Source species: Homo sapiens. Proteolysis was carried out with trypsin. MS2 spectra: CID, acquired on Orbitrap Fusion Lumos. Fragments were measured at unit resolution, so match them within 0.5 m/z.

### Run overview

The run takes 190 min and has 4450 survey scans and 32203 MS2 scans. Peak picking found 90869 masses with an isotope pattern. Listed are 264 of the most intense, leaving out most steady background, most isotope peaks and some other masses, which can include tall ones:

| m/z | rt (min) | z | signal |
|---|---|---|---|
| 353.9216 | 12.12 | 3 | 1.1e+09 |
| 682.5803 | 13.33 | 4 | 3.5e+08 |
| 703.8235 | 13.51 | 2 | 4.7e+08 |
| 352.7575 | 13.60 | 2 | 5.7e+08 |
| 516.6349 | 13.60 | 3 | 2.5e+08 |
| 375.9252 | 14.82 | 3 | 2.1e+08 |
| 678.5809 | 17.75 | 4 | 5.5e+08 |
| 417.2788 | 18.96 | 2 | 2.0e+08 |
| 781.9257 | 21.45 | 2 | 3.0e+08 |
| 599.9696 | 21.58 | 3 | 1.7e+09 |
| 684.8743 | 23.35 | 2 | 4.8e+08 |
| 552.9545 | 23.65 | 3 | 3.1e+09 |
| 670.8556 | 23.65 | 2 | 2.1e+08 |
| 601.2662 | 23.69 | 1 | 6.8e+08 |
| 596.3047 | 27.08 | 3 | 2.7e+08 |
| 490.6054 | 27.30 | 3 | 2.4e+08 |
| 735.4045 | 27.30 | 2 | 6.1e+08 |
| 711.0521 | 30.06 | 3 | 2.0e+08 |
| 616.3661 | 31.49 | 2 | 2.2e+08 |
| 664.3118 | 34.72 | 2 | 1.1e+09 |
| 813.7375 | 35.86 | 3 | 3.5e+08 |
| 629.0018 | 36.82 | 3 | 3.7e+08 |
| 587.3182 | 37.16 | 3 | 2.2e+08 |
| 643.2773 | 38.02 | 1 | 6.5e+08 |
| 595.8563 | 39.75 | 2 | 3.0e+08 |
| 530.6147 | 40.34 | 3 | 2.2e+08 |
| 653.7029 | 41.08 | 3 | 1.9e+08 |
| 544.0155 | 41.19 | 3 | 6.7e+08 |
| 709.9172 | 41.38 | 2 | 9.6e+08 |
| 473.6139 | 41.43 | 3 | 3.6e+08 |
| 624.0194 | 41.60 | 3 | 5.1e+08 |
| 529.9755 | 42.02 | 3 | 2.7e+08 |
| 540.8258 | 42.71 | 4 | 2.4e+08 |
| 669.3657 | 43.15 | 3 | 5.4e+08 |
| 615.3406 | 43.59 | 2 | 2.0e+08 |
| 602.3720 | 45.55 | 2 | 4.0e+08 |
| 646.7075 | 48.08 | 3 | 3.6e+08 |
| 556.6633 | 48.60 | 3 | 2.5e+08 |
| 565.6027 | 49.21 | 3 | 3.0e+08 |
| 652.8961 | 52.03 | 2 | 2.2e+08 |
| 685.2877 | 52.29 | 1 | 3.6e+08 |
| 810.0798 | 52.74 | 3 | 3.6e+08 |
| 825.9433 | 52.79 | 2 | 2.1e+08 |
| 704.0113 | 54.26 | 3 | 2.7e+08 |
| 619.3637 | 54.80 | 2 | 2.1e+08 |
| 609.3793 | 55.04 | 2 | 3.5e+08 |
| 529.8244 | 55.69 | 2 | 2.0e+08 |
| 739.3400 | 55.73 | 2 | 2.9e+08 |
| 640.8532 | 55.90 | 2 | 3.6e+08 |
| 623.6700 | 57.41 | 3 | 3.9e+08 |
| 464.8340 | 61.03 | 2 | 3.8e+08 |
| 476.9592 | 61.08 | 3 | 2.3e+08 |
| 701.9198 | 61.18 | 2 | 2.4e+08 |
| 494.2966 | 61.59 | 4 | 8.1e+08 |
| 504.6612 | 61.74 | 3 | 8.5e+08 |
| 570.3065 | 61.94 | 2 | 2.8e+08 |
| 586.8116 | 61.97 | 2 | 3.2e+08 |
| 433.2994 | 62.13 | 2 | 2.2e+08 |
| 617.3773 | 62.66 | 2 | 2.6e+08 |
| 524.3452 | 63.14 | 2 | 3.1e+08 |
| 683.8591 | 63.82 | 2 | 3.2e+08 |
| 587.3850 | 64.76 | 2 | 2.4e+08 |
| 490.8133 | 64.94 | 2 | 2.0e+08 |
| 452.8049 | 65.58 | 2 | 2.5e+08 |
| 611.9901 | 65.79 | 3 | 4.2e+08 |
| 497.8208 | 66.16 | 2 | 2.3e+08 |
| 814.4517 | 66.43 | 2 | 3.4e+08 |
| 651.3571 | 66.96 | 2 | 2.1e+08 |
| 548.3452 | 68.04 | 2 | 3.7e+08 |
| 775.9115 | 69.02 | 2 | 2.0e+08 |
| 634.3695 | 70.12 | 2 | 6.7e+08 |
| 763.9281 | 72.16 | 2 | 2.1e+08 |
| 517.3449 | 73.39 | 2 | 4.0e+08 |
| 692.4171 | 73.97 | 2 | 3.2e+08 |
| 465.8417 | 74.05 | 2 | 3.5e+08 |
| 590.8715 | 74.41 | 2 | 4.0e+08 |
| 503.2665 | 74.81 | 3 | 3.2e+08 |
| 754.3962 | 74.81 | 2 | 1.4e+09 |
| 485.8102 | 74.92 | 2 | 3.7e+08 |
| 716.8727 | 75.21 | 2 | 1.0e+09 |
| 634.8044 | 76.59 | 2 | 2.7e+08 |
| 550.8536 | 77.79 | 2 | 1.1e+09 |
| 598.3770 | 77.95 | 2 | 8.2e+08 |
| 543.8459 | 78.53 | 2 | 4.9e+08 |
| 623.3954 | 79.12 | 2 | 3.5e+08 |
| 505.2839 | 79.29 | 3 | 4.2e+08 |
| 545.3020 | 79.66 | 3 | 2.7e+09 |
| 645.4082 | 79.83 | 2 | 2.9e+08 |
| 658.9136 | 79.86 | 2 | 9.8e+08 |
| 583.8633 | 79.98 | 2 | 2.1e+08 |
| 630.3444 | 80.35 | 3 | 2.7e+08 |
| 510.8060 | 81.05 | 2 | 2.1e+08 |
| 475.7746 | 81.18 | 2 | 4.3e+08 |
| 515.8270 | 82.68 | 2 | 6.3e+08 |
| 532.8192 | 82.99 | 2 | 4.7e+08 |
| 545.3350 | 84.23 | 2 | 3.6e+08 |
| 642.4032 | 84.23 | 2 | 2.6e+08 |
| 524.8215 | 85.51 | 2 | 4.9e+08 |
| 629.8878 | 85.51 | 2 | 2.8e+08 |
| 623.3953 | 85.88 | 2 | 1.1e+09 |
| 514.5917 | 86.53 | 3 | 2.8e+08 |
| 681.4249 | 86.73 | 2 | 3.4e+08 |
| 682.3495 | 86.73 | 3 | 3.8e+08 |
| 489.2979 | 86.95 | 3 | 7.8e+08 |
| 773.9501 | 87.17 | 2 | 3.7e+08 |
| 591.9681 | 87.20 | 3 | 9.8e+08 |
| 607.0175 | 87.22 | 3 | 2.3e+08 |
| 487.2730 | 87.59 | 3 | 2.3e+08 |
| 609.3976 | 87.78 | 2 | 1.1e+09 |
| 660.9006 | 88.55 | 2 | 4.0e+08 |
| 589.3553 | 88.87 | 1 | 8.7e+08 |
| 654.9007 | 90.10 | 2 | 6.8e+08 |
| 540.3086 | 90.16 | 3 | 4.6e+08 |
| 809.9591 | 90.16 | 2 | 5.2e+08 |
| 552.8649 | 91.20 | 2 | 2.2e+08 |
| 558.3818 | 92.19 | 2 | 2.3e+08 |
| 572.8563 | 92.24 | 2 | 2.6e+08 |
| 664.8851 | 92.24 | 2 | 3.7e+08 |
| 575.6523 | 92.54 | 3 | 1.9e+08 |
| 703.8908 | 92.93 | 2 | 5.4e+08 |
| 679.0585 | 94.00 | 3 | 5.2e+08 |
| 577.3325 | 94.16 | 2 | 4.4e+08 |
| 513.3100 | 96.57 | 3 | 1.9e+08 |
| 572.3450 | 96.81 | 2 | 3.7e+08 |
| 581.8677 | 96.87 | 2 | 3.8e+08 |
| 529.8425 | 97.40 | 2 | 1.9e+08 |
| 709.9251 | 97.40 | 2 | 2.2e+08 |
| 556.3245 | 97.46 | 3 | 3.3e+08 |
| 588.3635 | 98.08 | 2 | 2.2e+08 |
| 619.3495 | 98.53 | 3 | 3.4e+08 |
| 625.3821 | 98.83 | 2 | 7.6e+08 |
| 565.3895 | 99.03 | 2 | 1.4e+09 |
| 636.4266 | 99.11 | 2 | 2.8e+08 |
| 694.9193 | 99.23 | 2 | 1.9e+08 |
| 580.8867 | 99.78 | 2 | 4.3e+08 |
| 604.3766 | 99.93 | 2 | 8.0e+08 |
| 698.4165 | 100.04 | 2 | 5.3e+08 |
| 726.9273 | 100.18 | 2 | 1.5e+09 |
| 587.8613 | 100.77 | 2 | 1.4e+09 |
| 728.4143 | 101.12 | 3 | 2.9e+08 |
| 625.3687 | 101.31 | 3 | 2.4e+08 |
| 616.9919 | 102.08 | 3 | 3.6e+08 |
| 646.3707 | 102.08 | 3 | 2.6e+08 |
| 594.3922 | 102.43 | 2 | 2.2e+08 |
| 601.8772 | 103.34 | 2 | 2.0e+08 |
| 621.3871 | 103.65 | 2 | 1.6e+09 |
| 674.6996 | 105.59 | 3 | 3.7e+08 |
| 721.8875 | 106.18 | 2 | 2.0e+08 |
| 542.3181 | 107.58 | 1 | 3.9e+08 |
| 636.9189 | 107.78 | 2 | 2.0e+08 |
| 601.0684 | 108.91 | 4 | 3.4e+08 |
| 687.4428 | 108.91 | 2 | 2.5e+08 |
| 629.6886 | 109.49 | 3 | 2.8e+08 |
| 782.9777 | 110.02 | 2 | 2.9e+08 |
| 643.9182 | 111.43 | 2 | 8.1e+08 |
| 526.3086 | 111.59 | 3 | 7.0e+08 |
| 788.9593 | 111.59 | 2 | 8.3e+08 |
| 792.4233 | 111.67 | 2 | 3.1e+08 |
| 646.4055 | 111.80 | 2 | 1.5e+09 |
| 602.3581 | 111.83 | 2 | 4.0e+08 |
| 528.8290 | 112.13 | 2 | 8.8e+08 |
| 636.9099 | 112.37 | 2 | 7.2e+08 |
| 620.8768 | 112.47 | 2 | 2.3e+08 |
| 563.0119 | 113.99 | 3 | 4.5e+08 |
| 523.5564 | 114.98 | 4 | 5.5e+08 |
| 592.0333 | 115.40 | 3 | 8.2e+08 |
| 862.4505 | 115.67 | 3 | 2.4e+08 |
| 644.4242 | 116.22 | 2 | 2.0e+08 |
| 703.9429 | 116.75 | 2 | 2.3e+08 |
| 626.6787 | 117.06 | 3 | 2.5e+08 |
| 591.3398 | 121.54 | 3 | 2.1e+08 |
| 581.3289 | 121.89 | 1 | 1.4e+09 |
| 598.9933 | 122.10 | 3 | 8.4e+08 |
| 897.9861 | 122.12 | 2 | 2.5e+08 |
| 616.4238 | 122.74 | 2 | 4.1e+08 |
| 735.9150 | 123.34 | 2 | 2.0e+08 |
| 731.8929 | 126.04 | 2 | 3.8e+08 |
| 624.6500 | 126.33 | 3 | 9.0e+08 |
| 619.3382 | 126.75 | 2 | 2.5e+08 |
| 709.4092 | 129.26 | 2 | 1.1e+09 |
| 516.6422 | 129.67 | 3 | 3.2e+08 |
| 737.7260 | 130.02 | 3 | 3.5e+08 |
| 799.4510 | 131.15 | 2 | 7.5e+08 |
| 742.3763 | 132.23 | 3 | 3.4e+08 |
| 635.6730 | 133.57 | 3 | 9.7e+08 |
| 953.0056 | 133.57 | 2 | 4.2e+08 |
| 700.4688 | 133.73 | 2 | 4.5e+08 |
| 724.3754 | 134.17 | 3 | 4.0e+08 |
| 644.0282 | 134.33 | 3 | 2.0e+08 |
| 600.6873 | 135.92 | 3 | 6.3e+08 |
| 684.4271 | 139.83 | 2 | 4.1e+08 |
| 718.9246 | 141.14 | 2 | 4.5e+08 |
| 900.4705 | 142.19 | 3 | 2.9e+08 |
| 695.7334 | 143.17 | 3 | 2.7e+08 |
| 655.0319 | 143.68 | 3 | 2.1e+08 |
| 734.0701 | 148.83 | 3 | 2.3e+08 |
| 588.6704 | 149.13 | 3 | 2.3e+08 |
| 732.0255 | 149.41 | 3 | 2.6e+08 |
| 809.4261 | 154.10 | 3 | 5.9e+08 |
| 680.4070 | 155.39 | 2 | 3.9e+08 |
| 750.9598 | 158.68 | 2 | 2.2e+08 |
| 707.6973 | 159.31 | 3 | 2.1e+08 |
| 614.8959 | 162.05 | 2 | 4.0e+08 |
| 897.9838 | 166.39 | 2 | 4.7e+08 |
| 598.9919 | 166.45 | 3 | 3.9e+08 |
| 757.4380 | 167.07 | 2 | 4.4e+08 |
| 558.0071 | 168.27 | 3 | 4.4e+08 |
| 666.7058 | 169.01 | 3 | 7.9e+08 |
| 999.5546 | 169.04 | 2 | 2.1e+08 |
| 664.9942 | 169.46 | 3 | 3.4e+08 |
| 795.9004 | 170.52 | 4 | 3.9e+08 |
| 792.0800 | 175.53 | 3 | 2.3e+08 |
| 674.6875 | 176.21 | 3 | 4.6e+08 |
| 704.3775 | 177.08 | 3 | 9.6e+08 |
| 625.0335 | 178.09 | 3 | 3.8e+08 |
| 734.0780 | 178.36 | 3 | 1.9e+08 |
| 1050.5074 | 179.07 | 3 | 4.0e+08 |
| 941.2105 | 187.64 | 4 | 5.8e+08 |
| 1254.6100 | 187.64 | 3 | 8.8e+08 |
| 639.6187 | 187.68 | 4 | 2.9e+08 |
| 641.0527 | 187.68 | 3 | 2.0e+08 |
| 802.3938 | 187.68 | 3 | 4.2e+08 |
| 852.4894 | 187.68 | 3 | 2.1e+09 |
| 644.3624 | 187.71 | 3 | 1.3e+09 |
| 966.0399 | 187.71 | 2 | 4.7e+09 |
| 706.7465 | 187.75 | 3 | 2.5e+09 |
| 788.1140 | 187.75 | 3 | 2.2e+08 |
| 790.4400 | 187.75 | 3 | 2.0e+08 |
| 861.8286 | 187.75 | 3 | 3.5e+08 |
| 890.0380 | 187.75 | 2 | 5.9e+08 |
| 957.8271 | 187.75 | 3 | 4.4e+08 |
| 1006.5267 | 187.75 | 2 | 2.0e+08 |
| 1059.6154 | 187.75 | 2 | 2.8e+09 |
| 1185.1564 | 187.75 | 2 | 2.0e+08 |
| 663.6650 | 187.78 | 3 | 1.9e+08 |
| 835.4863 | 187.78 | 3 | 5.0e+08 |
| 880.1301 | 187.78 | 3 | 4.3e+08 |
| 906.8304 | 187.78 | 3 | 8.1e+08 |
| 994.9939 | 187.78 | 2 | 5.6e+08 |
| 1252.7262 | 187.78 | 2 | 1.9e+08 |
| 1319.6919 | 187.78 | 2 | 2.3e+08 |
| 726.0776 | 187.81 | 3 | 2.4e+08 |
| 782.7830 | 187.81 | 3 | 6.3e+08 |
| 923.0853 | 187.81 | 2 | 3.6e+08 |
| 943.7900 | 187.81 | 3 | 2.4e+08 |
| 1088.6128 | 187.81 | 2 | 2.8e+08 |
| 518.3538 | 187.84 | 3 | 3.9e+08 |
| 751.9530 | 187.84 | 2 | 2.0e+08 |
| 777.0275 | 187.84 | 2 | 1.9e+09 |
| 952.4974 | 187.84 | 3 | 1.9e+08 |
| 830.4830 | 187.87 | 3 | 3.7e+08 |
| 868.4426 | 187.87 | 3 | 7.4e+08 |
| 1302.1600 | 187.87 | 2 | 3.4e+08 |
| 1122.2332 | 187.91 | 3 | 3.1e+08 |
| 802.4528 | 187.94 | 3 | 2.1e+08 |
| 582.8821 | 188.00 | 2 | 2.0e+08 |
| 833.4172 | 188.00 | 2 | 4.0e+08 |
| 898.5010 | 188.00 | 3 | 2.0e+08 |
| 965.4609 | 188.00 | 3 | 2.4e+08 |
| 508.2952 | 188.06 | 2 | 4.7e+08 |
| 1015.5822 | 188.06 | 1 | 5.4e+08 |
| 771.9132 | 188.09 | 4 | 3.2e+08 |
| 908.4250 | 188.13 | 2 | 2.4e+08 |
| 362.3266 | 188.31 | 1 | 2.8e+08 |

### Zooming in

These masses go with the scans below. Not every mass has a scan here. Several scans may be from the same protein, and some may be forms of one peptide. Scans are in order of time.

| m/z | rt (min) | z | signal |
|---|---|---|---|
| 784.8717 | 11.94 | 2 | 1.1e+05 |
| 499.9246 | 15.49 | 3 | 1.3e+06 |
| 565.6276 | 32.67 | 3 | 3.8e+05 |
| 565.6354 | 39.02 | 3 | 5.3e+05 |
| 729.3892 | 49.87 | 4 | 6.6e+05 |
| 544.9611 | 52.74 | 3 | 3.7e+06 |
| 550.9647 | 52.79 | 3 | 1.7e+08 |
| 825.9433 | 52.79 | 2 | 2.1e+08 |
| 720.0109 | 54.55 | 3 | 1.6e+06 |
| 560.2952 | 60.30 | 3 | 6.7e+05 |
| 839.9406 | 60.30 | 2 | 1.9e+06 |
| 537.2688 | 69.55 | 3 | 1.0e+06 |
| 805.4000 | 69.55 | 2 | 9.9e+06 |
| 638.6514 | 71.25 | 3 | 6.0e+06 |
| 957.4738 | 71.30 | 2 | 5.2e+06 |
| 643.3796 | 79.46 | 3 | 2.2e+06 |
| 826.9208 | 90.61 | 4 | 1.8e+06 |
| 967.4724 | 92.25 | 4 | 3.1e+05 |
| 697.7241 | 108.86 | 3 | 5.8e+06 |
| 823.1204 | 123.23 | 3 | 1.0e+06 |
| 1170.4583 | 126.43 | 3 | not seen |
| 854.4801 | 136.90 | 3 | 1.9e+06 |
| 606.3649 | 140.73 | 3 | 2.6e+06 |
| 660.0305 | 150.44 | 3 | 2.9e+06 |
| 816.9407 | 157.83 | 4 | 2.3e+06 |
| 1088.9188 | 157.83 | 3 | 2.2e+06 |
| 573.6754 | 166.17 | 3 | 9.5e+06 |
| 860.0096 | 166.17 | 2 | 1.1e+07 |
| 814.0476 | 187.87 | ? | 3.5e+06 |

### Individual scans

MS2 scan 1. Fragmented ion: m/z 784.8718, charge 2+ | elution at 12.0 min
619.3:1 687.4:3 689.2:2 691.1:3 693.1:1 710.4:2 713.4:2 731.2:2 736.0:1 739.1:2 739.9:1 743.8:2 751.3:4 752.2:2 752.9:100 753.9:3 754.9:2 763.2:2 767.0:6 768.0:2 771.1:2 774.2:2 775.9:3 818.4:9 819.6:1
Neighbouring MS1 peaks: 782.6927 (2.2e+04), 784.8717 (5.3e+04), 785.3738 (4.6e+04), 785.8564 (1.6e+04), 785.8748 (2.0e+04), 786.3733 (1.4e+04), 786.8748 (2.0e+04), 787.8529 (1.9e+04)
Peptide candidates:
  [TMT6plex]-M[Oxidation]QMDGNVSGTQR (40%)
  [TMT6plex]-MQM[Oxidation]DGNVSGTQR (15%)
  another sequence or form (45%)
Fragment ions, assuming the first: [(751.3, "b4"), (752.2, "b4+i"), (818.4, "y8")]

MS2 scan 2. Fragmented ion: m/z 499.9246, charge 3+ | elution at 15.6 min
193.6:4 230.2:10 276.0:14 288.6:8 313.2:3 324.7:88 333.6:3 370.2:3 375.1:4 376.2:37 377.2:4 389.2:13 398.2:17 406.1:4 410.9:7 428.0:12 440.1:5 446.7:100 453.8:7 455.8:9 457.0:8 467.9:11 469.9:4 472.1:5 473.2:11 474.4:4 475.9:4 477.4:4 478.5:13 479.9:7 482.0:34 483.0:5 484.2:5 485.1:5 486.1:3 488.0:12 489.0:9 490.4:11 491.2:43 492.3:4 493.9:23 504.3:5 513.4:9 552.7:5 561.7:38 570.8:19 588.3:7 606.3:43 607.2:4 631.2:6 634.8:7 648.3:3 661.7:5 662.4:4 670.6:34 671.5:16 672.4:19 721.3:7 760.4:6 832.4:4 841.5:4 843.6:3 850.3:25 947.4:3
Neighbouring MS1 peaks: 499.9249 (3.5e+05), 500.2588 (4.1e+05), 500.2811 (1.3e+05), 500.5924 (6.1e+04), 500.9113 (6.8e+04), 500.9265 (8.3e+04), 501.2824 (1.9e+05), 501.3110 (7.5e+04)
Peptide candidates:
  [TMT6plex]-RFDEDDDK[TMT6plex] (99%)
Fragment ions: [(324.7, "b3^2"), (376.2, "y1"), (377.2, "y1+i"), (389.2, "b4^2"), (446.7, "b5^2"), (473.2, "y2-H2O"), (491.2, "y2"), (492.3, "y2+i"), (493.9, "p-H2O^3"), (504.3, "b6^2"), (561.7, "b7^2"), (588.3, "y3-H2O"), (606.3, "y3"), (607.2, "y3+i"), (648.3, "b3"), (721.3, "y4"), (850.3, "y5")]

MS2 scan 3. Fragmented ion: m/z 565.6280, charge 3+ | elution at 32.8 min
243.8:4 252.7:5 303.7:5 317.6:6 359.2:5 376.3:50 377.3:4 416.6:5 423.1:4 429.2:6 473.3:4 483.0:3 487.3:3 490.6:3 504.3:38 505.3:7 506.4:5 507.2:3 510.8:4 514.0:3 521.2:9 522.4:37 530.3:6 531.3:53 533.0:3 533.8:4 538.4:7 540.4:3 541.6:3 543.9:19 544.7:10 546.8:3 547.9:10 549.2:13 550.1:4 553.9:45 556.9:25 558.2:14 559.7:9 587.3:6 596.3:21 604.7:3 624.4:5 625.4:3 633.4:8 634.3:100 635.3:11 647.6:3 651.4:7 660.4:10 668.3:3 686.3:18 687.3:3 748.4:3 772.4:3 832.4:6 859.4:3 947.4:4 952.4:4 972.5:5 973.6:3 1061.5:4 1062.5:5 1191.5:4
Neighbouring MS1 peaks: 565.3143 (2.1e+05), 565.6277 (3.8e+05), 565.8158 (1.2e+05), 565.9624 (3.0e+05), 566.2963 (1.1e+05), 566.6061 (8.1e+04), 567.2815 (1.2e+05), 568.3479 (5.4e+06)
Peptide candidates:
  [TMT6plex]-SM[Oxidation]GLPTS[Formyl]DEQK[TMT6plex] (90%)
Fragment ions: [(252.7, "y2^2"), (376.3, "y1"), (377.3, "y1+i"), (487.3, "y2-NH3"), (504.3, "y2"), (505.3, "y2+i"), (521.2, "b3"), (522.4, "y7-H2O^2"), (531.3, "y7^2"), (559.7, "p-H2O^3"), (596.3, "b9^2"), (633.4, "y3"), (634.3, "b4"), (635.3, "b4+i"), (660.4, "b10^2"), (748.4, "y4"), (832.4, "b6"), (1061.5, "y7"), (1062.5, "b8"), (1191.5, "b9")]

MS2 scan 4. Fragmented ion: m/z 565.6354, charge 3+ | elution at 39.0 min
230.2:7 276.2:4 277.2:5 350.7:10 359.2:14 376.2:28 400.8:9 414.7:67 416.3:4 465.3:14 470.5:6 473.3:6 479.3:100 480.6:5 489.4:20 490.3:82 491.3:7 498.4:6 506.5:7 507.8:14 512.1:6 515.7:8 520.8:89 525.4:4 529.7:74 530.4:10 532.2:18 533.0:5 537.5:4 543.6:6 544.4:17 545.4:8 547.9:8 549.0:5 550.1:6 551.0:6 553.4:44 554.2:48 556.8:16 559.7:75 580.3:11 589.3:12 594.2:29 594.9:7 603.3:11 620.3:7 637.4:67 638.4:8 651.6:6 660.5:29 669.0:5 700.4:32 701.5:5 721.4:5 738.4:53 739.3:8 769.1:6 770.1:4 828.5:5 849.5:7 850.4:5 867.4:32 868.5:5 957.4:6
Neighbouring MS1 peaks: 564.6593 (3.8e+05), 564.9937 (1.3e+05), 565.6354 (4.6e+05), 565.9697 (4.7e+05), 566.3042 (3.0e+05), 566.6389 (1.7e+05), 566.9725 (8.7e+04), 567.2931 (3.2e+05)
Peptide candidates:
  [TMT6plex]-EGHFQETFNK[TMT6plex] (99%)
Fragment ions: [(277.2, "b3^2"), (350.7, "b4^2"), (359.2, "b1"), (376.2, "y1"), (414.7, "b5^2"), (416.3, "b2"), (473.3, "y2-NH3"), (479.3, "b6^2"), (489.4, "y6-H2O^2"), (490.3, "y2"), (491.3, "y2+i"), (498.4, "y6^2"), (520.8, "b7-H2O^2"), (529.7, "b7^2"), (553.4, "b3"), (559.7, "p-H2O^3"), (594.2, "b8-H2O^2"), (603.3, "b8^2"), (620.3, "y3-NH3"), (637.4, "y3"), (638.4, "y3+i"), (660.5, "b9^2"), (669.0, "y9^2"), (700.4, "b4"), (701.5, "b4+i"), (721.4, "y4-NH3"), (738.4, "y4"), (739.3, "y4+i"), (828.5, "b5"), (849.5, "y5-H2O"), (850.4, "y5-H2O+i"), (867.4, "y5"), (868.5, "y5+i"), (957.4, "b6")]

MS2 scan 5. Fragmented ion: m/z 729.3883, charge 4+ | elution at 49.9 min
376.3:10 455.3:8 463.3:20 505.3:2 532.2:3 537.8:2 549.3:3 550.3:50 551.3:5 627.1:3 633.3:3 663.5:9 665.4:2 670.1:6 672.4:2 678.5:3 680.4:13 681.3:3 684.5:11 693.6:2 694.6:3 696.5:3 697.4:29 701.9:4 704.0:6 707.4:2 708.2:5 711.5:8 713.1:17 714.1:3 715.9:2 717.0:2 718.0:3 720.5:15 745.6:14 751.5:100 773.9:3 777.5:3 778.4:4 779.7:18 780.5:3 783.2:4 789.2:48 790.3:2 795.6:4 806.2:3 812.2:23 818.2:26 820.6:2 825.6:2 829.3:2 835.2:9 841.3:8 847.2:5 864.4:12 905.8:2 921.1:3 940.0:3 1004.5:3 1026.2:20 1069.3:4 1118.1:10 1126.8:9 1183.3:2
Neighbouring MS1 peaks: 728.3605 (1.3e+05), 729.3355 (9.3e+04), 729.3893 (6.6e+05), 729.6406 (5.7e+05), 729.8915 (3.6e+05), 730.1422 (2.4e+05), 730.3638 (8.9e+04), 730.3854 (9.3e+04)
Peptide candidates:
  [TMT6plex]-PQPQPSPLLSTHHTQEEDISSK[TMT6plex] (99%)
Fragment ions: [(376.3, "y1"), (455.3, "b2"), (463.3, "y2"), (550.3, "y3"), (551.3, "y3+i"), (633.3, "y9^2"), (663.5, "y4"), (680.4, "b4"), (681.3, "b4+i"), (684.5, "y16^3"), (713.1, "b17^3"), (751.5, "b18^3"), (777.5, "b5"), (778.4, "y5"), (789.2, "b19^3"), (818.2, "b20^3"), (825.6, "b13^2"), (864.4, "b6 or y13^2"), (921.1, "y14^2"), (940.0, "b15^2"), (1004.5, "b16^2"), (1026.2, "y16^2"), (1126.8, "b18^2"), (1183.3, "b19^2")]

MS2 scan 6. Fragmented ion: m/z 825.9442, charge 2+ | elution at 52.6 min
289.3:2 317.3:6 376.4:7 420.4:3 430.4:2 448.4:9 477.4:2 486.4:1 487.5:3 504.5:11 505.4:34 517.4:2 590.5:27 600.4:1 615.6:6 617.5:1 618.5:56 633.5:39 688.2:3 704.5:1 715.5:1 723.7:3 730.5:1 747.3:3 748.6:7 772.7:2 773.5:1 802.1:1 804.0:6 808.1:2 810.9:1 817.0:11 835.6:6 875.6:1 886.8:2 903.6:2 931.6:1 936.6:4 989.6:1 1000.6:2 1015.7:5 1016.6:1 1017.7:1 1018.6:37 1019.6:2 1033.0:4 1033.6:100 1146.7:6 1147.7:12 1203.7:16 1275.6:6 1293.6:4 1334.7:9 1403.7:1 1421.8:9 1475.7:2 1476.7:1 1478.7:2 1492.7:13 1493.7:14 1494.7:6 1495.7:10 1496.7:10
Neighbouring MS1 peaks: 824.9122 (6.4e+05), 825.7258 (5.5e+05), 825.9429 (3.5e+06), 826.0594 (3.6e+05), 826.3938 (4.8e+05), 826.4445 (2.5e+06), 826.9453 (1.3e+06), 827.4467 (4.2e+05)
Against scan 3, this peptide measures about 43.99 Da lighter. Shared peaks include scan 3's y1, y2, y3 and y4. Shifted by that mass: scan 3's b8 to 1018.6, b9 to 1147.7.
Peptide candidates:
  [TMT6plex]-SMGLPTSDEQK[TMT6plex] (99%)
Fragment ions: [(289.3, "a1"), (317.3, "b1"), (376.4, "y1"), (420.4, "a2"), (448.4, "b2"), (477.4, "a3"), (504.5, "y2"), (505.4, "b3"), (590.5, "a4"), (600.4, "b4-H2O"), (615.6, "y3-H2O"), (618.5, "b4"), (633.5, "y3"), (715.5, "b5"), (748.6, "y4"), (817.0, "p-H2O^2"), (835.6, "y5"), (903.6, "b7"), (936.6, "y6"), (1000.6, "b8-H2O"), (1015.7, "y7-H2O"), (1018.6, "b8"), (1019.6, "b8+i"), (1033.6, "y7"), (1146.7, "y8"), (1147.7, "b9"), (1203.7, "y9"), (1275.6, "b10"), (1334.7, "y10")]

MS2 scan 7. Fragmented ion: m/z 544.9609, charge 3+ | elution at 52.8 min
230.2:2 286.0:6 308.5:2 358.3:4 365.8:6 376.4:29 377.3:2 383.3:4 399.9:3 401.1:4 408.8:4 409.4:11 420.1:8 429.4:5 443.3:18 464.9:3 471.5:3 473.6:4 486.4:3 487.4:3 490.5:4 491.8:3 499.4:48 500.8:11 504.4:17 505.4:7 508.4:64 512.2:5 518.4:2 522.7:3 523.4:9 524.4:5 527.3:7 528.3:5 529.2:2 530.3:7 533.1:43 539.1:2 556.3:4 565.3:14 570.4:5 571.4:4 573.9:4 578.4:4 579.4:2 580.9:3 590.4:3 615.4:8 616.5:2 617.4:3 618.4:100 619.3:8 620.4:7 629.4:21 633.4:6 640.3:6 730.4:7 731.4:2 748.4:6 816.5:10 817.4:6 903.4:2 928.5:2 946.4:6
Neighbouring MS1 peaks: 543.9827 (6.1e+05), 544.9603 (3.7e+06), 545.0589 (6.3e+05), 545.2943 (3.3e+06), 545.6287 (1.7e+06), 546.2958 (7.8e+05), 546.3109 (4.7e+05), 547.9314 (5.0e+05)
Against scan 6, the neutral mass is about 18.01 Da lighter. Shared peaks include that scan's b4, y1, y2, y3 and y4.
Peptide candidates:
  [TMT6plex]-SMGLPTS[Dehydrated]DEQK[TMT6plex] (65%)
  [TMT6plex]-SMGLPTSD[Dehydrated]EQK[TMT6plex] (25%)
Fragment ions, assuming the first: [(376.4, "y1"), (377.3, "y1+i"), (409.4, "y5^2"), (443.3, "b7^2"), (486.4, "y2-H2O"), (499.4, "y7-H2O^2"), (500.8, "b8^2"), (504.4, "y2"), (508.4, "y7^2"), (565.3, "b9^2 or y8^2"), (615.4, "y3-H2O"), (616.5, "y3-H2O+i"), (618.4, "b4"), (619.3, "b4+i"), (629.4, "b10^2"), (633.4, "y3"), (730.4, "y4-H2O"), (731.4, "y4-H2O+i"), (748.4, "y4"), (816.5, "b6")]

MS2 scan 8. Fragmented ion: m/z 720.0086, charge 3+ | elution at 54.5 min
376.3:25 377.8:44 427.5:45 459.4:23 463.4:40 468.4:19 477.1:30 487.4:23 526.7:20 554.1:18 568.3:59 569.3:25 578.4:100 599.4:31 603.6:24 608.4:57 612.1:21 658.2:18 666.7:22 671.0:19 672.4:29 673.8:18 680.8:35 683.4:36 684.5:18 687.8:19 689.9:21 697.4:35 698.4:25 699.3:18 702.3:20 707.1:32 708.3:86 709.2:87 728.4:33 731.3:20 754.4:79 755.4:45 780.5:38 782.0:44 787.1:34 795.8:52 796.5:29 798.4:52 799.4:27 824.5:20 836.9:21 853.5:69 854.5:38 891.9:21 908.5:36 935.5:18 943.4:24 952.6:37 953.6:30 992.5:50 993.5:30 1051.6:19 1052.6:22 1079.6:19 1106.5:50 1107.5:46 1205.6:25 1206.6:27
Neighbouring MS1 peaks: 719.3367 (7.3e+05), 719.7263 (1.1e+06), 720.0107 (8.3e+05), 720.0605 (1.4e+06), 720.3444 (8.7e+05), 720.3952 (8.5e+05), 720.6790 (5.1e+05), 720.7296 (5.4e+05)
Peptide candidates:
  INEELESQYQQSMDSK[TMT6plex] (99%)
Fragment ions: [(376.3, "y1"), (463.4, "y2"), (554.1, "b9^2"), (578.4, "y3"), (599.4, "b5"), (608.4, "y8^2"), (672.4, "y9^2"), (709.2, "y4"), (728.4, "b6"), (780.5, "y11^2"), (782.0, "b13-H2O^2"), (796.5, "y5"), (836.9, "y12^2"), (891.9, "b15^2"), (943.4, "b8"), (1052.6, "y7"), (1106.5, "b9")]

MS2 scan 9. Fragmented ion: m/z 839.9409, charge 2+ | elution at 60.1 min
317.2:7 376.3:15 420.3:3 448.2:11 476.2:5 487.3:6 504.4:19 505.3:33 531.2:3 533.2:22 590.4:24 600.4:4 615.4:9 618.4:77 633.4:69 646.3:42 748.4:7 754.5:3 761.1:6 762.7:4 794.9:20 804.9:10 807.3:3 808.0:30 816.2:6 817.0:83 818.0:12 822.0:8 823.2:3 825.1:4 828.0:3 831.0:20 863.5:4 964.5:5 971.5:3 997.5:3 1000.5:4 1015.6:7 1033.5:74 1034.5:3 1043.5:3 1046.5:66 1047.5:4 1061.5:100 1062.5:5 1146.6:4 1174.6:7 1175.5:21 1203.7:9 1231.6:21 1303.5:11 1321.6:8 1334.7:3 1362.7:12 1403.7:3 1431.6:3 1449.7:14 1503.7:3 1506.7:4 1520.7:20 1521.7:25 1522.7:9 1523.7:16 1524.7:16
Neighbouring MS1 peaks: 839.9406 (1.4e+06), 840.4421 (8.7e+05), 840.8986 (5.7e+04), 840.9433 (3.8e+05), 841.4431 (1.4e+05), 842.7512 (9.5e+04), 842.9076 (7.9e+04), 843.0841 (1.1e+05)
Compared with scan 3, this peptide measures about 15.99 Da lighter. Shared peaks include scan 3's y1, y2, y3, y4, y7 and y7^2. Shifted by that mass: scan 3's b3 to 505.3, b4 to 618.4, b8 to 1046.5, b9 to 1175.5.
Peptide candidates:
  [TMT6plex]-SMGLPTS[Formyl]DEQK[TMT6plex] (90%)
Fragment ions: [(317.2, "b1"), (376.3, "y1"), (420.3, "a2"), (448.2, "b2"), (504.4, "y2"), (505.3, "b3"), (531.2, "y7^2"), (590.4, "a4"), (600.4, "b4-H2O"), (615.4, "y3-H2O"), (618.4, "b4"), (633.4, "y3"), (748.4, "y4"), (831.0, "p-H2O^2"), (863.5, "y5"), (964.5, "y6"), (1043.5, "y7-H2O"), (1046.5, "b8"), (1047.5, "b8+i"), (1061.5, "y7"), (1062.5, "y7+i"), (1174.6, "y8"), (1175.5, "b9"), (1231.6, "y9"), (1303.5, "b10"), (1362.7, "y10")]

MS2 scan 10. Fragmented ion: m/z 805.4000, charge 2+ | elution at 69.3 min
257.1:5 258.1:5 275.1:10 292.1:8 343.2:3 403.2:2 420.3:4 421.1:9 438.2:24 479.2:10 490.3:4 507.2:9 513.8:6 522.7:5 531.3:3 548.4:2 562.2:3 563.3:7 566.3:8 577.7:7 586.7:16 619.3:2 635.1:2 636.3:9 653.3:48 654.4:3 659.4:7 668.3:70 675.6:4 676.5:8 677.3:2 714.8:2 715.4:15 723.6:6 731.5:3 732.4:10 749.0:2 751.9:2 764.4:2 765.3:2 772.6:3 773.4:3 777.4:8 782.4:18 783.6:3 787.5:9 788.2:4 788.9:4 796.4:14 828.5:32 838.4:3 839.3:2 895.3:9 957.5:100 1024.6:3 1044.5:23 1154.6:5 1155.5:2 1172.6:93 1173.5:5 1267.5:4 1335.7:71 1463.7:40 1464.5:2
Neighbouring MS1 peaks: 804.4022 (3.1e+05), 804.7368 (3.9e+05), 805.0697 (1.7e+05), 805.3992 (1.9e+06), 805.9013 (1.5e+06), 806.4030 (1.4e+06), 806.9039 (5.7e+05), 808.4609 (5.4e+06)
Peptide candidates:
  [TMT6plex]-INEELESQYQQ (99%)
Fragment ions: [(257.1, "y2-H2O"), (275.1, "y2"), (343.2, "b1"), (420.3, "y3-H2O"), (421.1, "y3-NH3"), (438.2, "y3"), (548.4, "y4-H2O"), (566.3, "y4"), (636.3, "y5-NH3"), (653.3, "y5"), (654.4, "y5+i"), (715.4, "b4"), (764.4, "y6-H2O"), (782.4, "y6"), (796.4, "p-H2O^2"), (828.5, "b5"), (895.3, "y7"), (957.5, "b6"), (1024.6, "y8"), (1044.5, "b7"), (1154.6, "b8-H2O"), (1172.6, "b8"), (1173.5, "b8+i"), (1267.5, "y10"), (1335.7, "b9"), (1463.7, "b10"), (1464.5, "b10+i")]

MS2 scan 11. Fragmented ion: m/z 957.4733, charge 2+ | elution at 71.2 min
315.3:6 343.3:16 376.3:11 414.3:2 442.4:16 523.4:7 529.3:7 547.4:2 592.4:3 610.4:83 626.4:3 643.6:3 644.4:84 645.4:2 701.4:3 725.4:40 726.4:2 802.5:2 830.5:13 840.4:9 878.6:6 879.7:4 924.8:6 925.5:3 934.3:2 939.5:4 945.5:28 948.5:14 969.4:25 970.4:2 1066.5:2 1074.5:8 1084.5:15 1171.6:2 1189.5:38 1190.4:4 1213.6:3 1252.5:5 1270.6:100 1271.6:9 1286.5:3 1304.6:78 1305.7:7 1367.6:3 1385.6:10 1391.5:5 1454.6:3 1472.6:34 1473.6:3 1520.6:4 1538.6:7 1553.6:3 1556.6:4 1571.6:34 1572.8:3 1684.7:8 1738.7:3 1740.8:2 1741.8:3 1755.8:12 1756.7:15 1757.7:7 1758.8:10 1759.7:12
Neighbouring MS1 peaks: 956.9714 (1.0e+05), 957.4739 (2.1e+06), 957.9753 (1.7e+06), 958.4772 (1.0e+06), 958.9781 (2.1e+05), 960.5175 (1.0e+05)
Peptide candidates:
  [TMT6plex]-IVSDGEDEDDSFK[TMT6plex] (99%)
Fragment ions: [(315.3, "a1"), (343.3, "b1"), (376.3, "y1"), (414.3, "a2"), (442.4, "b2"), (523.4, "y2"), (529.3, "b3"), (592.4, "y3-H2O"), (610.4, "y3"), (626.4, "b4-H2O"), (644.4, "b4"), (645.4, "b4+i"), (701.4, "b5"), (725.4, "y4"), (726.4, "y4+i"), (802.5, "a6"), (830.5, "b6"), (840.4, "y5"), (945.5, "b7"), (948.5, "p-H2O^2"), (969.4, "y6"), (970.4, "y6+i"), (1066.5, "y7-H2O"), (1074.5, "b8"), (1084.5, "y7"), (1171.6, "b9-H2O"), (1189.5, "b9"), (1190.4, "b9+i"), (1213.6, "y8"), (1252.5, "y9-H2O"), (1270.6, "y9"), (1271.6, "y9+i"), (1286.5, "b10-H2O"), (1304.6, "b10"), (1305.7, "b10+i"), (1367.6, "y10-H2O"), (1385.6, "y10"), (1391.5, "b11"), (1454.6, "y11-H2O"), (1472.6, "y11"), (1473.6, "y11+i"), (1520.6, "b12-H2O"), (1538.6, "b12"), (1553.6, "y12-H2O"), (1571.6, "y12"), (1572.8, "y12+i")]

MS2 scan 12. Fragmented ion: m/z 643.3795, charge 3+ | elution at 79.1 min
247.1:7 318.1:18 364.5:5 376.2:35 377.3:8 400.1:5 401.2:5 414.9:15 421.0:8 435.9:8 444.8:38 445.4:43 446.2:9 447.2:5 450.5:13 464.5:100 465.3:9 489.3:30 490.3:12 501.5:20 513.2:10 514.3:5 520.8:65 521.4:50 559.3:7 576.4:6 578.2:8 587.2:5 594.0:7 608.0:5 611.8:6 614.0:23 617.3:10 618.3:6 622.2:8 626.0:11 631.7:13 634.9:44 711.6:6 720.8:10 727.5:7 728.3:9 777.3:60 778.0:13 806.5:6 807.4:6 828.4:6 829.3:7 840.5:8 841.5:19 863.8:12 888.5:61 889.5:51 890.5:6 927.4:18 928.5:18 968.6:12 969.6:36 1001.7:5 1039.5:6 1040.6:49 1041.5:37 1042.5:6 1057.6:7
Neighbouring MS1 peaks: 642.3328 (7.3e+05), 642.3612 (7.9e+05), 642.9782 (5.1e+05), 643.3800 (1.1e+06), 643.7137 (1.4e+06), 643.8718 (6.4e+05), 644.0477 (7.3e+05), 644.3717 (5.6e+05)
Peptide candidates:
  [TMT6plex]-TNTPQGVLPSSQLK[TMT6plex] (99%)
Fragment ions: [(376.2, "y1"), (377.3, "y1+i"), (414.9, "b6^2"), (444.8, "y6^2"), (445.4, "b2"), (446.2, "b2+i"), (464.5, "b7^2"), (489.3, "y2"), (490.3, "y2+i"), (501.5, "y7^2"), (520.8, "b8^2"), (617.3, "y3"), (720.8, "b12^2"), (777.3, "b13^2"), (828.4, "b6"), (888.5, "y6"), (927.4, "b7"), (1040.6, "b8"), (1041.5, "b8+i")]

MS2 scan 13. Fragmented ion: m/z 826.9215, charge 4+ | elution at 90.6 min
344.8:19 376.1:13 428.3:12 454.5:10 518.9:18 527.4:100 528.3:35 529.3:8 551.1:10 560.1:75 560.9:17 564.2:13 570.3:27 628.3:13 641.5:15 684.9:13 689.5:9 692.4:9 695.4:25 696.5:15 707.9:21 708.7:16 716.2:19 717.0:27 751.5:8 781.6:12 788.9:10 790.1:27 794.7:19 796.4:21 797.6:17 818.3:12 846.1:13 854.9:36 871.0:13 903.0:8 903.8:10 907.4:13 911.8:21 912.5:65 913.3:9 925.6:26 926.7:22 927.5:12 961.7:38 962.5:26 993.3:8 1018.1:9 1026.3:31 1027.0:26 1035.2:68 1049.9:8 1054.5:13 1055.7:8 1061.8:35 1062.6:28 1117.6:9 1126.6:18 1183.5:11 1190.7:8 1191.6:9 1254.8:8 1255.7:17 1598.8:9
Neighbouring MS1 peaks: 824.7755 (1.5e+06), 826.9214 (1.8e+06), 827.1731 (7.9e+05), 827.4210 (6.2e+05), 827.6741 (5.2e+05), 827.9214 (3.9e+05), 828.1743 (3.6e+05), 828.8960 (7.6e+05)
Peptide candidates:
  [TMT6plex]-VVVPATEEEAEVDEFPTDGEEDRRK[TMT6plex] (99%)
Fragment ions: [(344.8, "y3^2"), (428.3, "b2"), (527.4, "b3"), (528.3, "b3+i"), (560.1, "y7^2"), (570.3, "y12^3"), (641.5, "y14^3"), (695.4, "b5"), (696.5, "b5+i"), (790.1, "y11^2"), (796.4, "b6"), (854.9, "y12^2 or b14-H2O^2"), (871.0, "y20^3"), (903.0, "y13-H2O^2"), (911.8, "y13^2"), (925.6, "b7"), (961.7, "y14^2"), (1026.3, "y15^2"), (1054.5, "b8"), (1055.7, "b8+i"), (1061.8, "y16^2"), (1183.5, "b9"), (1190.7, "y18^2"), (1254.8, "b10")]

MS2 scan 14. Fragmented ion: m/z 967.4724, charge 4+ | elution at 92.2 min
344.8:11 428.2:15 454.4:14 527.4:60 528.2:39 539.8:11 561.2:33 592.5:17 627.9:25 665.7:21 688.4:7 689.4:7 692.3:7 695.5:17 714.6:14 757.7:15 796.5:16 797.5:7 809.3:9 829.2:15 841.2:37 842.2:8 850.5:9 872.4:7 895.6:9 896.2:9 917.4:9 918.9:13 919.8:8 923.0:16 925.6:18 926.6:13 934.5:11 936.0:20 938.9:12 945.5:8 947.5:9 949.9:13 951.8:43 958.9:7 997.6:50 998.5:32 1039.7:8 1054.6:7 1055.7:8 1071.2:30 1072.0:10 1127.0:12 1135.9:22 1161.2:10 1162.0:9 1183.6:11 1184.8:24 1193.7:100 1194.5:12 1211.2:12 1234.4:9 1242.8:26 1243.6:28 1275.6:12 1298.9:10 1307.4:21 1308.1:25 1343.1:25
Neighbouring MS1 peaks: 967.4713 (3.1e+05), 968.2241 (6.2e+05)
Peptide candidates:
  [TMT6plex]-VVVPATEEEAEVDEFPTDGEM[Oxidation]SAQEEDRRK[TMT6plex] (90%)
Fragment ions: [(344.8, "y3^2"), (428.2, "b2"), (527.4, "b3"), (688.4, "y3"), (692.3, "b11^2"), (695.5, "b5"), (714.6, "y16^3"), (757.7, "y17^3"), (796.5, "b6"), (797.5, "b6+i"), (841.2, "y12^2"), (895.6, "y21^3"), (925.6, "b7"), (926.6, "b7+i"), (997.6, "y15^2"), (1054.6, "b8"), (1071.2, "y16^2"), (1135.9, "y17^2"), (1183.6, "b9"), (1242.8, "y19^2"), (1243.6, "y8-NH3"), (1307.4, "y20^2"), (1343.1, "y21^2")]

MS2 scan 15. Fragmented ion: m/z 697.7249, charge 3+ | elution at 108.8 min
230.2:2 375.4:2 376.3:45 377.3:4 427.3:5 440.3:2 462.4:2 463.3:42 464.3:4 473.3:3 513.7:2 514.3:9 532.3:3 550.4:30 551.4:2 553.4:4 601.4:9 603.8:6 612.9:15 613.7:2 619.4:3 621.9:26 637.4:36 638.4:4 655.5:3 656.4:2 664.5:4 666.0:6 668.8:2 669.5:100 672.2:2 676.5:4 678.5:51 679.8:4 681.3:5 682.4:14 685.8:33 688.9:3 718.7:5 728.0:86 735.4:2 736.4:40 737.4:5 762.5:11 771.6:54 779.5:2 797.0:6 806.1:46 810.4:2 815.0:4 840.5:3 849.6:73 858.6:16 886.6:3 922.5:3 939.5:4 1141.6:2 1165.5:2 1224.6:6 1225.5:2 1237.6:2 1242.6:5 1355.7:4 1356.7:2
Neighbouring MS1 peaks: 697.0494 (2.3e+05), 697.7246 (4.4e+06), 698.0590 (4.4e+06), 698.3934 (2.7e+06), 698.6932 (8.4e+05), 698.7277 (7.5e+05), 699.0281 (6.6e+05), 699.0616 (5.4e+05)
Peptide candidates:
  [TMT6plex]-PLIQEESDTIVSSSK[TMT6plex] (99%)
Fragment ions: [(376.3, "y1"), (377.3, "y1+i"), (440.3, "b2"), (463.3, "y2"), (464.3, "y2+i"), (532.3, "y3-H2O"), (550.4, "y3"), (551.4, "y3+i"), (553.4, "b3"), (612.9, "b9-H2O^2"), (619.4, "y4-H2O"), (621.9, "b9^2"), (637.4, "y4"), (638.4, "y4+i"), (664.5, "b4-NH3"), (669.5, "b10-H2O^2"), (678.5, "b10^2"), (681.3, "b4"), (728.0, "b11^2"), (736.4, "y5"), (737.4, "y5+i"), (762.5, "b12-H2O^2"), (771.6, "b12^2"), (806.1, "b13-H2O^2"), (810.4, "b5"), (815.0, "b13^2"), (849.6, "y6"), (858.6, "b14^2"), (922.5, "b6-NH3"), (939.5, "b6"), (1141.6, "b8"), (1224.6, "b9-H2O"), (1225.5, "b9-H2O+i"), (1242.6, "b9"), (1355.7, "b10"), (1356.7, "b10+i")]

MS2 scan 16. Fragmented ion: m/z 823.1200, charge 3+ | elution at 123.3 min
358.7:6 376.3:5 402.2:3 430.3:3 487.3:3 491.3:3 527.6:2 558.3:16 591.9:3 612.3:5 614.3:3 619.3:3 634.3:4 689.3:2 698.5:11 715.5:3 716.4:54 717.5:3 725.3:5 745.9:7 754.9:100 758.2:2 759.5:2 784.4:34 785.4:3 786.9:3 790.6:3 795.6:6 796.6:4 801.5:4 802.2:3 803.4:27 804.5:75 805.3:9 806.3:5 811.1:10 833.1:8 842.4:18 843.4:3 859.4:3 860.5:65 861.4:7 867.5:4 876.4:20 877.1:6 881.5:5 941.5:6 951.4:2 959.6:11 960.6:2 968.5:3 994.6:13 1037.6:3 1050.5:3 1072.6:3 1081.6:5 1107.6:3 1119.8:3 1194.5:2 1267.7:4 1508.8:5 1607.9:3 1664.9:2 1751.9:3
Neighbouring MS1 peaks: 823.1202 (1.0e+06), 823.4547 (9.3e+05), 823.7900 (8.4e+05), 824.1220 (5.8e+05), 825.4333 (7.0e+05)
Peptide candidates:
  [TMT6plex]-SLGAPEPLSGEQLVGSPQDK[TMT6plex] (99%)
Fragment ions: [(376.3, "y1"), (430.3, "b2"), (487.3, "b3"), (491.3, "y2"), (558.3, "b4"), (619.3, "y3"), (634.3, "b11^2"), (689.3, "b12-H2O^2"), (698.5, "b12^2 or y4-H2O"), (716.4, "y4"), (717.5, "y4+i"), (745.9, "b13-H2O^2"), (754.9, "b13^2"), (784.4, "b6"), (795.6, "b14-H2O^2"), (803.4, "y5"), (804.5, "b14^2"), (833.1, "b15^2"), (842.4, "y14^2 or y6-H2O"), (860.5, "y6"), (861.4, "y6+i"), (867.5, "b16-H2O^2"), (876.4, "b16^2"), (881.5, "b7"), (941.5, "y7-H2O"), (959.6, "y7"), (960.6, "y7+i"), (994.6, "b8"), (1037.6, "b19-H2O^2"), (1072.6, "y8"), (1081.6, "b9"), (1267.7, "b11"), (1508.8, "b13"), (1607.9, "b14"), (1664.9, "b15"), (1751.9, "b16")]

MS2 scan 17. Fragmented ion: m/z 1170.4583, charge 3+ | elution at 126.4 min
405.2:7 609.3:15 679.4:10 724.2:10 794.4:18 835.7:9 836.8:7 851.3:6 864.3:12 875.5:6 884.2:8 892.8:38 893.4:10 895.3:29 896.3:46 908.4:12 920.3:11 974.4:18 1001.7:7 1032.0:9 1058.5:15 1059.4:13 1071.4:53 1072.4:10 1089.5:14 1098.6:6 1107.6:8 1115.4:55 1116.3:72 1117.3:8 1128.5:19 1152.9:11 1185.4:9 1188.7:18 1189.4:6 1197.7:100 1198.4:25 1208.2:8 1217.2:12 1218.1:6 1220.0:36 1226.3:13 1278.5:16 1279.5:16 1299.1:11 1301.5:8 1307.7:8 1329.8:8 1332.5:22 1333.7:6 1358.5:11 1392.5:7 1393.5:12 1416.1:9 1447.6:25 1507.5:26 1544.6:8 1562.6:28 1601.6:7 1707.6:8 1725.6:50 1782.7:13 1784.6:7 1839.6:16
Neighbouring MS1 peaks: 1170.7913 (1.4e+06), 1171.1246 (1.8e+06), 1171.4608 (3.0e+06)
Peptide candidates:
  [TMT6plex]-GGDGYDGGYGGFDDYGGYN[Deamidated]NYGYGNDGFDDR (80%)
  [TMT6plex]-GGDGYDGGYGGFDDYGGYNN[Deamidated]YGYGNDGFDDR (10%)
  [TMT6plex]-GGDGYDGGYGGFDDYGGYNNYGYGN[Deamidated]DGFDDR (10%)
Fragment ions, assuming the first: [(405.2, "y3"), (609.3, "y5"), (679.4, "b5"), (724.2, "y6"), (794.4, "b6"), (851.3, "b7"), (864.3, "y15^2"), (892.8, "y16^2"), (895.3, "y8"), (908.4, "b8"), (920.3, "b17^2"), (974.4, "y17^2"), (1001.7, "b18^2"), (1032.0, "y18^2"), (1058.5, "y9"), (1071.4, "b9"), (1072.4, "b9+i"), (1089.5, "y19^2"), (1107.6, "b20-H2O^2"), (1115.4, "y10"), (1116.3, "b20^2"), (1128.5, "b10"), (1185.4, "b11"), (1197.7, "b21^2"), (1220.0, "y22^2"), (1226.3, "b22^2"), (1278.5, "y11"), (1279.5, "y11+i"), (1299.1, "b23-H2O^2"), (1301.5, "y23^2"), (1329.8, "y24^2"), (1332.5, "b12"), (1333.7, "b12+i"), (1358.5, "y25^2"), (1392.5, "y12"), (1393.5, "b25^2"), (1416.1, "y26^2"), (1447.6, "b13"), (1507.5, "y13"), (1562.6, "b14"), (1601.6, "b29-H2O^2"), (1707.6, "b15-H2O"), (1725.6, "b15"), (1782.7, "b16"), (1784.6, "y16"), (1839.6, "b17")]

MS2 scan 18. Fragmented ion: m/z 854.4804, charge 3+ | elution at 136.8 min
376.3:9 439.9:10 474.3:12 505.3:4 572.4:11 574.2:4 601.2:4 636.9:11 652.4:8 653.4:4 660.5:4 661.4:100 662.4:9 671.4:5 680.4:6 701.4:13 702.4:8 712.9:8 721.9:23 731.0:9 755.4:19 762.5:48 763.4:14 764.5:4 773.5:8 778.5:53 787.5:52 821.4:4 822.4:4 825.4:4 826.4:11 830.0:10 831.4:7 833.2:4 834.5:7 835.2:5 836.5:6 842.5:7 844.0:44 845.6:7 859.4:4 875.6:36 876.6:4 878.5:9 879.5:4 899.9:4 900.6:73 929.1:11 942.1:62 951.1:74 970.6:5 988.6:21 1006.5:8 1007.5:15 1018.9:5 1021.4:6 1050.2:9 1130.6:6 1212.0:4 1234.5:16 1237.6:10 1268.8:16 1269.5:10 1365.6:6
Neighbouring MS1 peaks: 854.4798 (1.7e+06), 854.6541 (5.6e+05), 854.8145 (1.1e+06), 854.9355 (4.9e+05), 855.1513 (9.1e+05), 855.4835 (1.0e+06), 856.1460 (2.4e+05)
Peptide candidates:
  [TMT6plex]-SLLYDHENASTLILTPTSK[TMT6plex] (99%)
Fragment ions: [(376.3, "y1"), (661.4, "y4"), (662.4, "y4+i"), (671.4, "b10-H2O^2"), (680.4, "b10^2"), (721.9, "b11-H2O^2"), (731.0, "b11^2"), (762.5, "y5"), (763.4, "y5+i"), (778.5, "b12-H2O^2"), (787.5, "b12^2"), (821.4, "b5"), (844.0, "b13^2"), (875.6, "y6"), (876.6, "y6+i"), (900.6, "b14^2"), (942.1, "b15-H2O^2"), (951.1, "b15^2"), (970.6, "y7-H2O"), (988.6, "y7"), (1050.2, "b17^2")]

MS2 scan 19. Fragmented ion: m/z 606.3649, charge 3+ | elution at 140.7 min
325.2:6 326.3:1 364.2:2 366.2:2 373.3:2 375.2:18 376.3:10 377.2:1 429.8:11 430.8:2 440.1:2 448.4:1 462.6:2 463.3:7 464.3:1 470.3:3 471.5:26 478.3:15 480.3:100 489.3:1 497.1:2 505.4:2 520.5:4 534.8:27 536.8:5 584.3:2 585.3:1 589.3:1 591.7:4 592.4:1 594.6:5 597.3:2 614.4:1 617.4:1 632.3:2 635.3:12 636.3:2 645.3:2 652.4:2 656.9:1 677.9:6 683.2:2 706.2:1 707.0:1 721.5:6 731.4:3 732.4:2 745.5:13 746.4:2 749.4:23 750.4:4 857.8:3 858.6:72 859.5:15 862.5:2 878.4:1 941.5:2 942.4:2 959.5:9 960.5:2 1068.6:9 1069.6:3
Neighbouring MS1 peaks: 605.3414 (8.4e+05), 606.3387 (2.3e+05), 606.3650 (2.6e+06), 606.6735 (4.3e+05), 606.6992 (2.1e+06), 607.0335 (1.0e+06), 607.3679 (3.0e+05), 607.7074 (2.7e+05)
Peptide candidates: no peptide assigned

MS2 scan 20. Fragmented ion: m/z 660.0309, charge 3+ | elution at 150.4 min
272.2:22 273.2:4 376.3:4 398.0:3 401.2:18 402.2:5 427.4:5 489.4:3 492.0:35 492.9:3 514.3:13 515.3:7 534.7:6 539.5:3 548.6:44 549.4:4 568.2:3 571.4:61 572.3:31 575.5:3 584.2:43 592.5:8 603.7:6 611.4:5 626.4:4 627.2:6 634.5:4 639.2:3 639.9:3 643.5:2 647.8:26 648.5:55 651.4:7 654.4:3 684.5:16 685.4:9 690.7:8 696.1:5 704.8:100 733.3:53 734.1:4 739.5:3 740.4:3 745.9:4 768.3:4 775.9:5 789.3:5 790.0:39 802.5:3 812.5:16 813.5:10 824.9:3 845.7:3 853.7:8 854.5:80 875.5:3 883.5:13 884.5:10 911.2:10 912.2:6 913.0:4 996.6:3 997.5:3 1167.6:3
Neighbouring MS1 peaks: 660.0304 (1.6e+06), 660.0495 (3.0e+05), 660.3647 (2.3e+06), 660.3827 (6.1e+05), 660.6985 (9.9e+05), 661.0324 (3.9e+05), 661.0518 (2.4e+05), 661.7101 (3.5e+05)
Peptide candidates:
  [TMT6plex]-HC[Carbamidomethyl]VLNELAQLGLEPR (99%)
Fragment ions: [(272.2, "y2"), (401.2, "y3"), (402.2, "y3+i"), (492.0, "b6^2"), (514.3, "y4"), (548.6, "b7^2"), (571.4, "y5"), (572.3, "y5+i"), (584.2, "b8^2"), (626.4, "b3"), (647.8, "b9^2"), (684.5, "y6"), (685.4, "y6+i"), (704.8, "b10^2"), (733.3, "b11^2"), (739.5, "b4"), (812.5, "y7"), (813.5, "y7+i"), (853.7, "b13^2"), (883.5, "y8"), (996.6, "y9")]

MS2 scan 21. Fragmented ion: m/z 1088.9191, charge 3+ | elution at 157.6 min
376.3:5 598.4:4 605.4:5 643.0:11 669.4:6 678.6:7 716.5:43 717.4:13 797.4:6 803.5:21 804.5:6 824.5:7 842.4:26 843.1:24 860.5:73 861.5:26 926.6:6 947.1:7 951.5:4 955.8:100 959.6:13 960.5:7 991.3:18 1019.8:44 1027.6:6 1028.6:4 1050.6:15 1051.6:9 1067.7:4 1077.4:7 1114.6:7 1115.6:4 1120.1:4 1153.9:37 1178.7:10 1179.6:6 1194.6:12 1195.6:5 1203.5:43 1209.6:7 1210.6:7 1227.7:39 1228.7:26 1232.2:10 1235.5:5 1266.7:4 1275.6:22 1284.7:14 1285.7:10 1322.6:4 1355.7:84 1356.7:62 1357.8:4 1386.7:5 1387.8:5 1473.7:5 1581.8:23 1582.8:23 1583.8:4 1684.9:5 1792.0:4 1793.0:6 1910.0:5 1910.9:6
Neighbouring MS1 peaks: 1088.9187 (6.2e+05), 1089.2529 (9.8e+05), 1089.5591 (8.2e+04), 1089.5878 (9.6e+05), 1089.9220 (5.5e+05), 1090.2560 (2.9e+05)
Against scan 16, this peptide measures about 797.40 Da heavier. Recurring here: that scan's y1, y4, y5, y6 and y7. Moved by the same mass: scan 16's b2 to 1227.7 (b10 here), b3 to 1284.7 (b11 here), b4 to 1355.7 (b12 here), b6 to 1581.8 (b14 here), b8 to 1792.0 (b16 here).
Peptide candidates:
  [TMT6plex]-PSALAQETSLGAPEPLSGEQLVGSPQDK[TMT6plex] (99%)
Fragment ions: [(376.3, "y1"), (598.4, "b4"), (643.0, "b11^2"), (669.4, "b5"), (716.5, "y4"), (717.4, "y4+i"), (797.4, "b6"), (803.5, "y5"), (804.5, "y5+i"), (842.4, "y14^2 or y6-H2O"), (860.5, "y6"), (861.5, "y6+i"), (926.6, "b7"), (955.8, "y16^2"), (959.6, "y7"), (960.5, "y7+i"), (991.3, "y17^2"), (1019.8, "y18^2"), (1027.6, "b8"), (1028.6, "b8+i"), (1114.6, "b9"), (1115.6, "b9+i"), (1153.9, "b21^2"), (1194.6, "b22-H2O^2 or b22-NH3^2"), (1203.5, "b22^2"), (1209.6, "b10-H2O"), (1210.6, "b10-NH3"), (1227.7, "b10"), (1228.7, "b10+i"), (1275.6, "b24^2"), (1284.7, "b11"), (1285.7, "b11+i"), (1355.7, "b12"), (1356.7, "b12+i"), (1386.7, "y11"), (1387.8, "b26^2"), (1473.7, "y12"), (1581.8, "b14"), (1582.8, "b14+i"), (1792.0, "b16"), (1910.0, "y16"), (1910.9, "y16+i")]

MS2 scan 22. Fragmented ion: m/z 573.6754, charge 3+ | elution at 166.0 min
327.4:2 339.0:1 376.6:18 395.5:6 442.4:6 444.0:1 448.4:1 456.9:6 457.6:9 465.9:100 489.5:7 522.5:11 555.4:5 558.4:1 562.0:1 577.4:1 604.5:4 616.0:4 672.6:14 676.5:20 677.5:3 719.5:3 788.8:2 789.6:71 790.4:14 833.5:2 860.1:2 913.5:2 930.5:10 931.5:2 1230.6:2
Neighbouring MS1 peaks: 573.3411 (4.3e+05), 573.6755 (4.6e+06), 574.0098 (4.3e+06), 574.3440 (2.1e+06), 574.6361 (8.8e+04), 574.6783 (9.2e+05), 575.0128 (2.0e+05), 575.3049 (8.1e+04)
Peptide candidates:
  [TMT6plex]-SIFVLPNDDLK[TMT6plex] (99%)
Fragment ions: [(376.6, "y1"), (395.5, "b5^2"), (456.9, "y6-H2O^2"), (465.9, "y6^2"), (489.5, "y2"), (522.5, "y7^2"), (577.4, "b3"), (604.5, "y3"), (616.0, "b9^2"), (672.6, "b10^2"), (676.5, "b4"), (677.5, "b4+i"), (719.5, "y4"), (789.6, "b5"), (790.4, "b5+i"), (833.5, "y5"), (930.5, "y6"), (931.5, "y6+i")]

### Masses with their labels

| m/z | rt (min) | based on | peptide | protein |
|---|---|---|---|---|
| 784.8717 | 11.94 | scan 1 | [TMT6plex]-M[Oxidation]QMDGNVSGTQR (only a guess) | PPFIA1, if the peptide is right |
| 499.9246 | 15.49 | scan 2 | [TMT6plex]-RFDEDDDK[TMT6plex] | PPFIA1 |
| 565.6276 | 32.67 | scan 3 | [TMT6plex]-SM[Oxidation]GLPTS[Formyl]DEQK[TMT6plex] | NUDC |
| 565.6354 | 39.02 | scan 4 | [TMT6plex]-EGHFQETFNK[TMT6plex] | BRCA2 |
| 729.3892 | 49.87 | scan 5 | [TMT6plex]-PQPQPSPLLSTHHTQEEDISSK[TMT6plex] | ERCC6L |
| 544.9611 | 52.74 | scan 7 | [TMT6plex]-SMGLPTS[Dehydrated]DEQK[TMT6plex] (site uncertain) | NUDC |
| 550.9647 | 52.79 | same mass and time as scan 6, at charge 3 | [TMT6plex]-SMGLPTSDEQK[TMT6plex] | NUDC |
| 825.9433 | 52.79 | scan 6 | [TMT6plex]-SMGLPTSDEQK[TMT6plex] | NUDC |
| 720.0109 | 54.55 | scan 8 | INEELESQYQQSMDSK[TMT6plex] | SMAP |
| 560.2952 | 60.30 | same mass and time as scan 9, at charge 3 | [TMT6plex]-SMGLPTS[Formyl]DEQK[TMT6plex] | NUDC |
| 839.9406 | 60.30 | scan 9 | [TMT6plex]-SMGLPTS[Formyl]DEQK[TMT6plex] | NUDC |
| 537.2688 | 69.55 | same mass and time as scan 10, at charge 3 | [TMT6plex]-INEELESQYQQ | SMAP |
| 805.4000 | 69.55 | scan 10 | [TMT6plex]-INEELESQYQQ | SMAP |
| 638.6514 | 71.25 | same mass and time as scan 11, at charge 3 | [TMT6plex]-IVSDGEDEDDSFK[TMT6plex] | ERCC6L |
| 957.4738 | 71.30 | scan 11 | [TMT6plex]-IVSDGEDEDDSFK[TMT6plex] | ERCC6L |
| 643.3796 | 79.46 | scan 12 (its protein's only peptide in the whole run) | [TMT6plex]-TNTPQGVLPSSQLK[TMT6plex] | CDK13 (rests on one peptide) |
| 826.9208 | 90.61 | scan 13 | [TMT6plex]-VVVPATEEEAEVDEFPTDGEEDRRK[TMT6plex] | a variant or close relative of PES1 |
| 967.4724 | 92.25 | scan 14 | [TMT6plex]-VVVPATEEEAEVDEFPTDGEM[Oxidation]SAQEEDRRK[TMT6plex] | PES1 |
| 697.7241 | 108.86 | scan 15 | [TMT6plex]-PLIQEESDTIVSSSK[TMT6plex] | BPTF |
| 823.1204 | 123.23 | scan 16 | [TMT6plex]-SLGAPEPLSGEQLVGSPQDK[TMT6plex] | ERCC6L |
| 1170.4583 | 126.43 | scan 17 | [TMT6plex]-GGDGYDGGYGGFDDYGGYN[Deamidated]NYGYGNDGFDDR (site uncertain) | HNRNPH3 |
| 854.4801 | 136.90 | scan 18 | [TMT6plex]-SLLYDHENASTLILTPTSK[TMT6plex] | BRCA2 |
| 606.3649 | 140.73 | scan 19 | unknown | - |
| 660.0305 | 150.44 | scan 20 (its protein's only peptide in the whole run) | [TMT6plex]-HC[Carbamidomethyl]VLNELAQLGLEPR | TOR2A (rests on one peptide) |
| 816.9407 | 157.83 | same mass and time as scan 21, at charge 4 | [TMT6plex]-PSALAQETSLGAPEPLSGEQLVGSPQDK[TMT6plex] | ERCC6L |
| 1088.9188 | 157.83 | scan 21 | [TMT6plex]-PSALAQETSLGAPEPLSGEQLVGSPQDK[TMT6plex] | ERCC6L |
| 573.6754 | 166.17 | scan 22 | [TMT6plex]-SIFVLPNDDLK[TMT6plex] | BPTF |
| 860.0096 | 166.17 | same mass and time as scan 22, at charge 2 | [TMT6plex]-SIFVLPNDDLK[TMT6plex] | BPTF |
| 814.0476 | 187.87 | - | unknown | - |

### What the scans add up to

- Scans 4 and 18: 2 peptides of Breast cancer type 2 susceptibility protein (BRCA2, P51587). These scans cover residues 758-776 and 3152-3161 of its 3418 residues.
- Scans 5, 11, 16 and 21: 4 peptides of DNA excision repair protein ERCC-6-like (ERCC6L, Q2NKX8). These scans cover residues 750-771, 1026-1038 and 1165-1192 of its 1250 residues.
- Scans 8 and 10: 2 peptides of Small acidic protein (SMAP, O00193). These scans cover residues 76-91 of its 183 residues.
- Scans 13 and 14: 2 peptides of Pescadillo homolog (PES1, O00541) or of its close relatives.
- Scans 15 and 22: 2 peptides of Nucleosome-remodeling factor subunit BPTF (BPTF, Q12830). These scans cover residues 1362-1376 and 1845-1855 of its 3046 residues.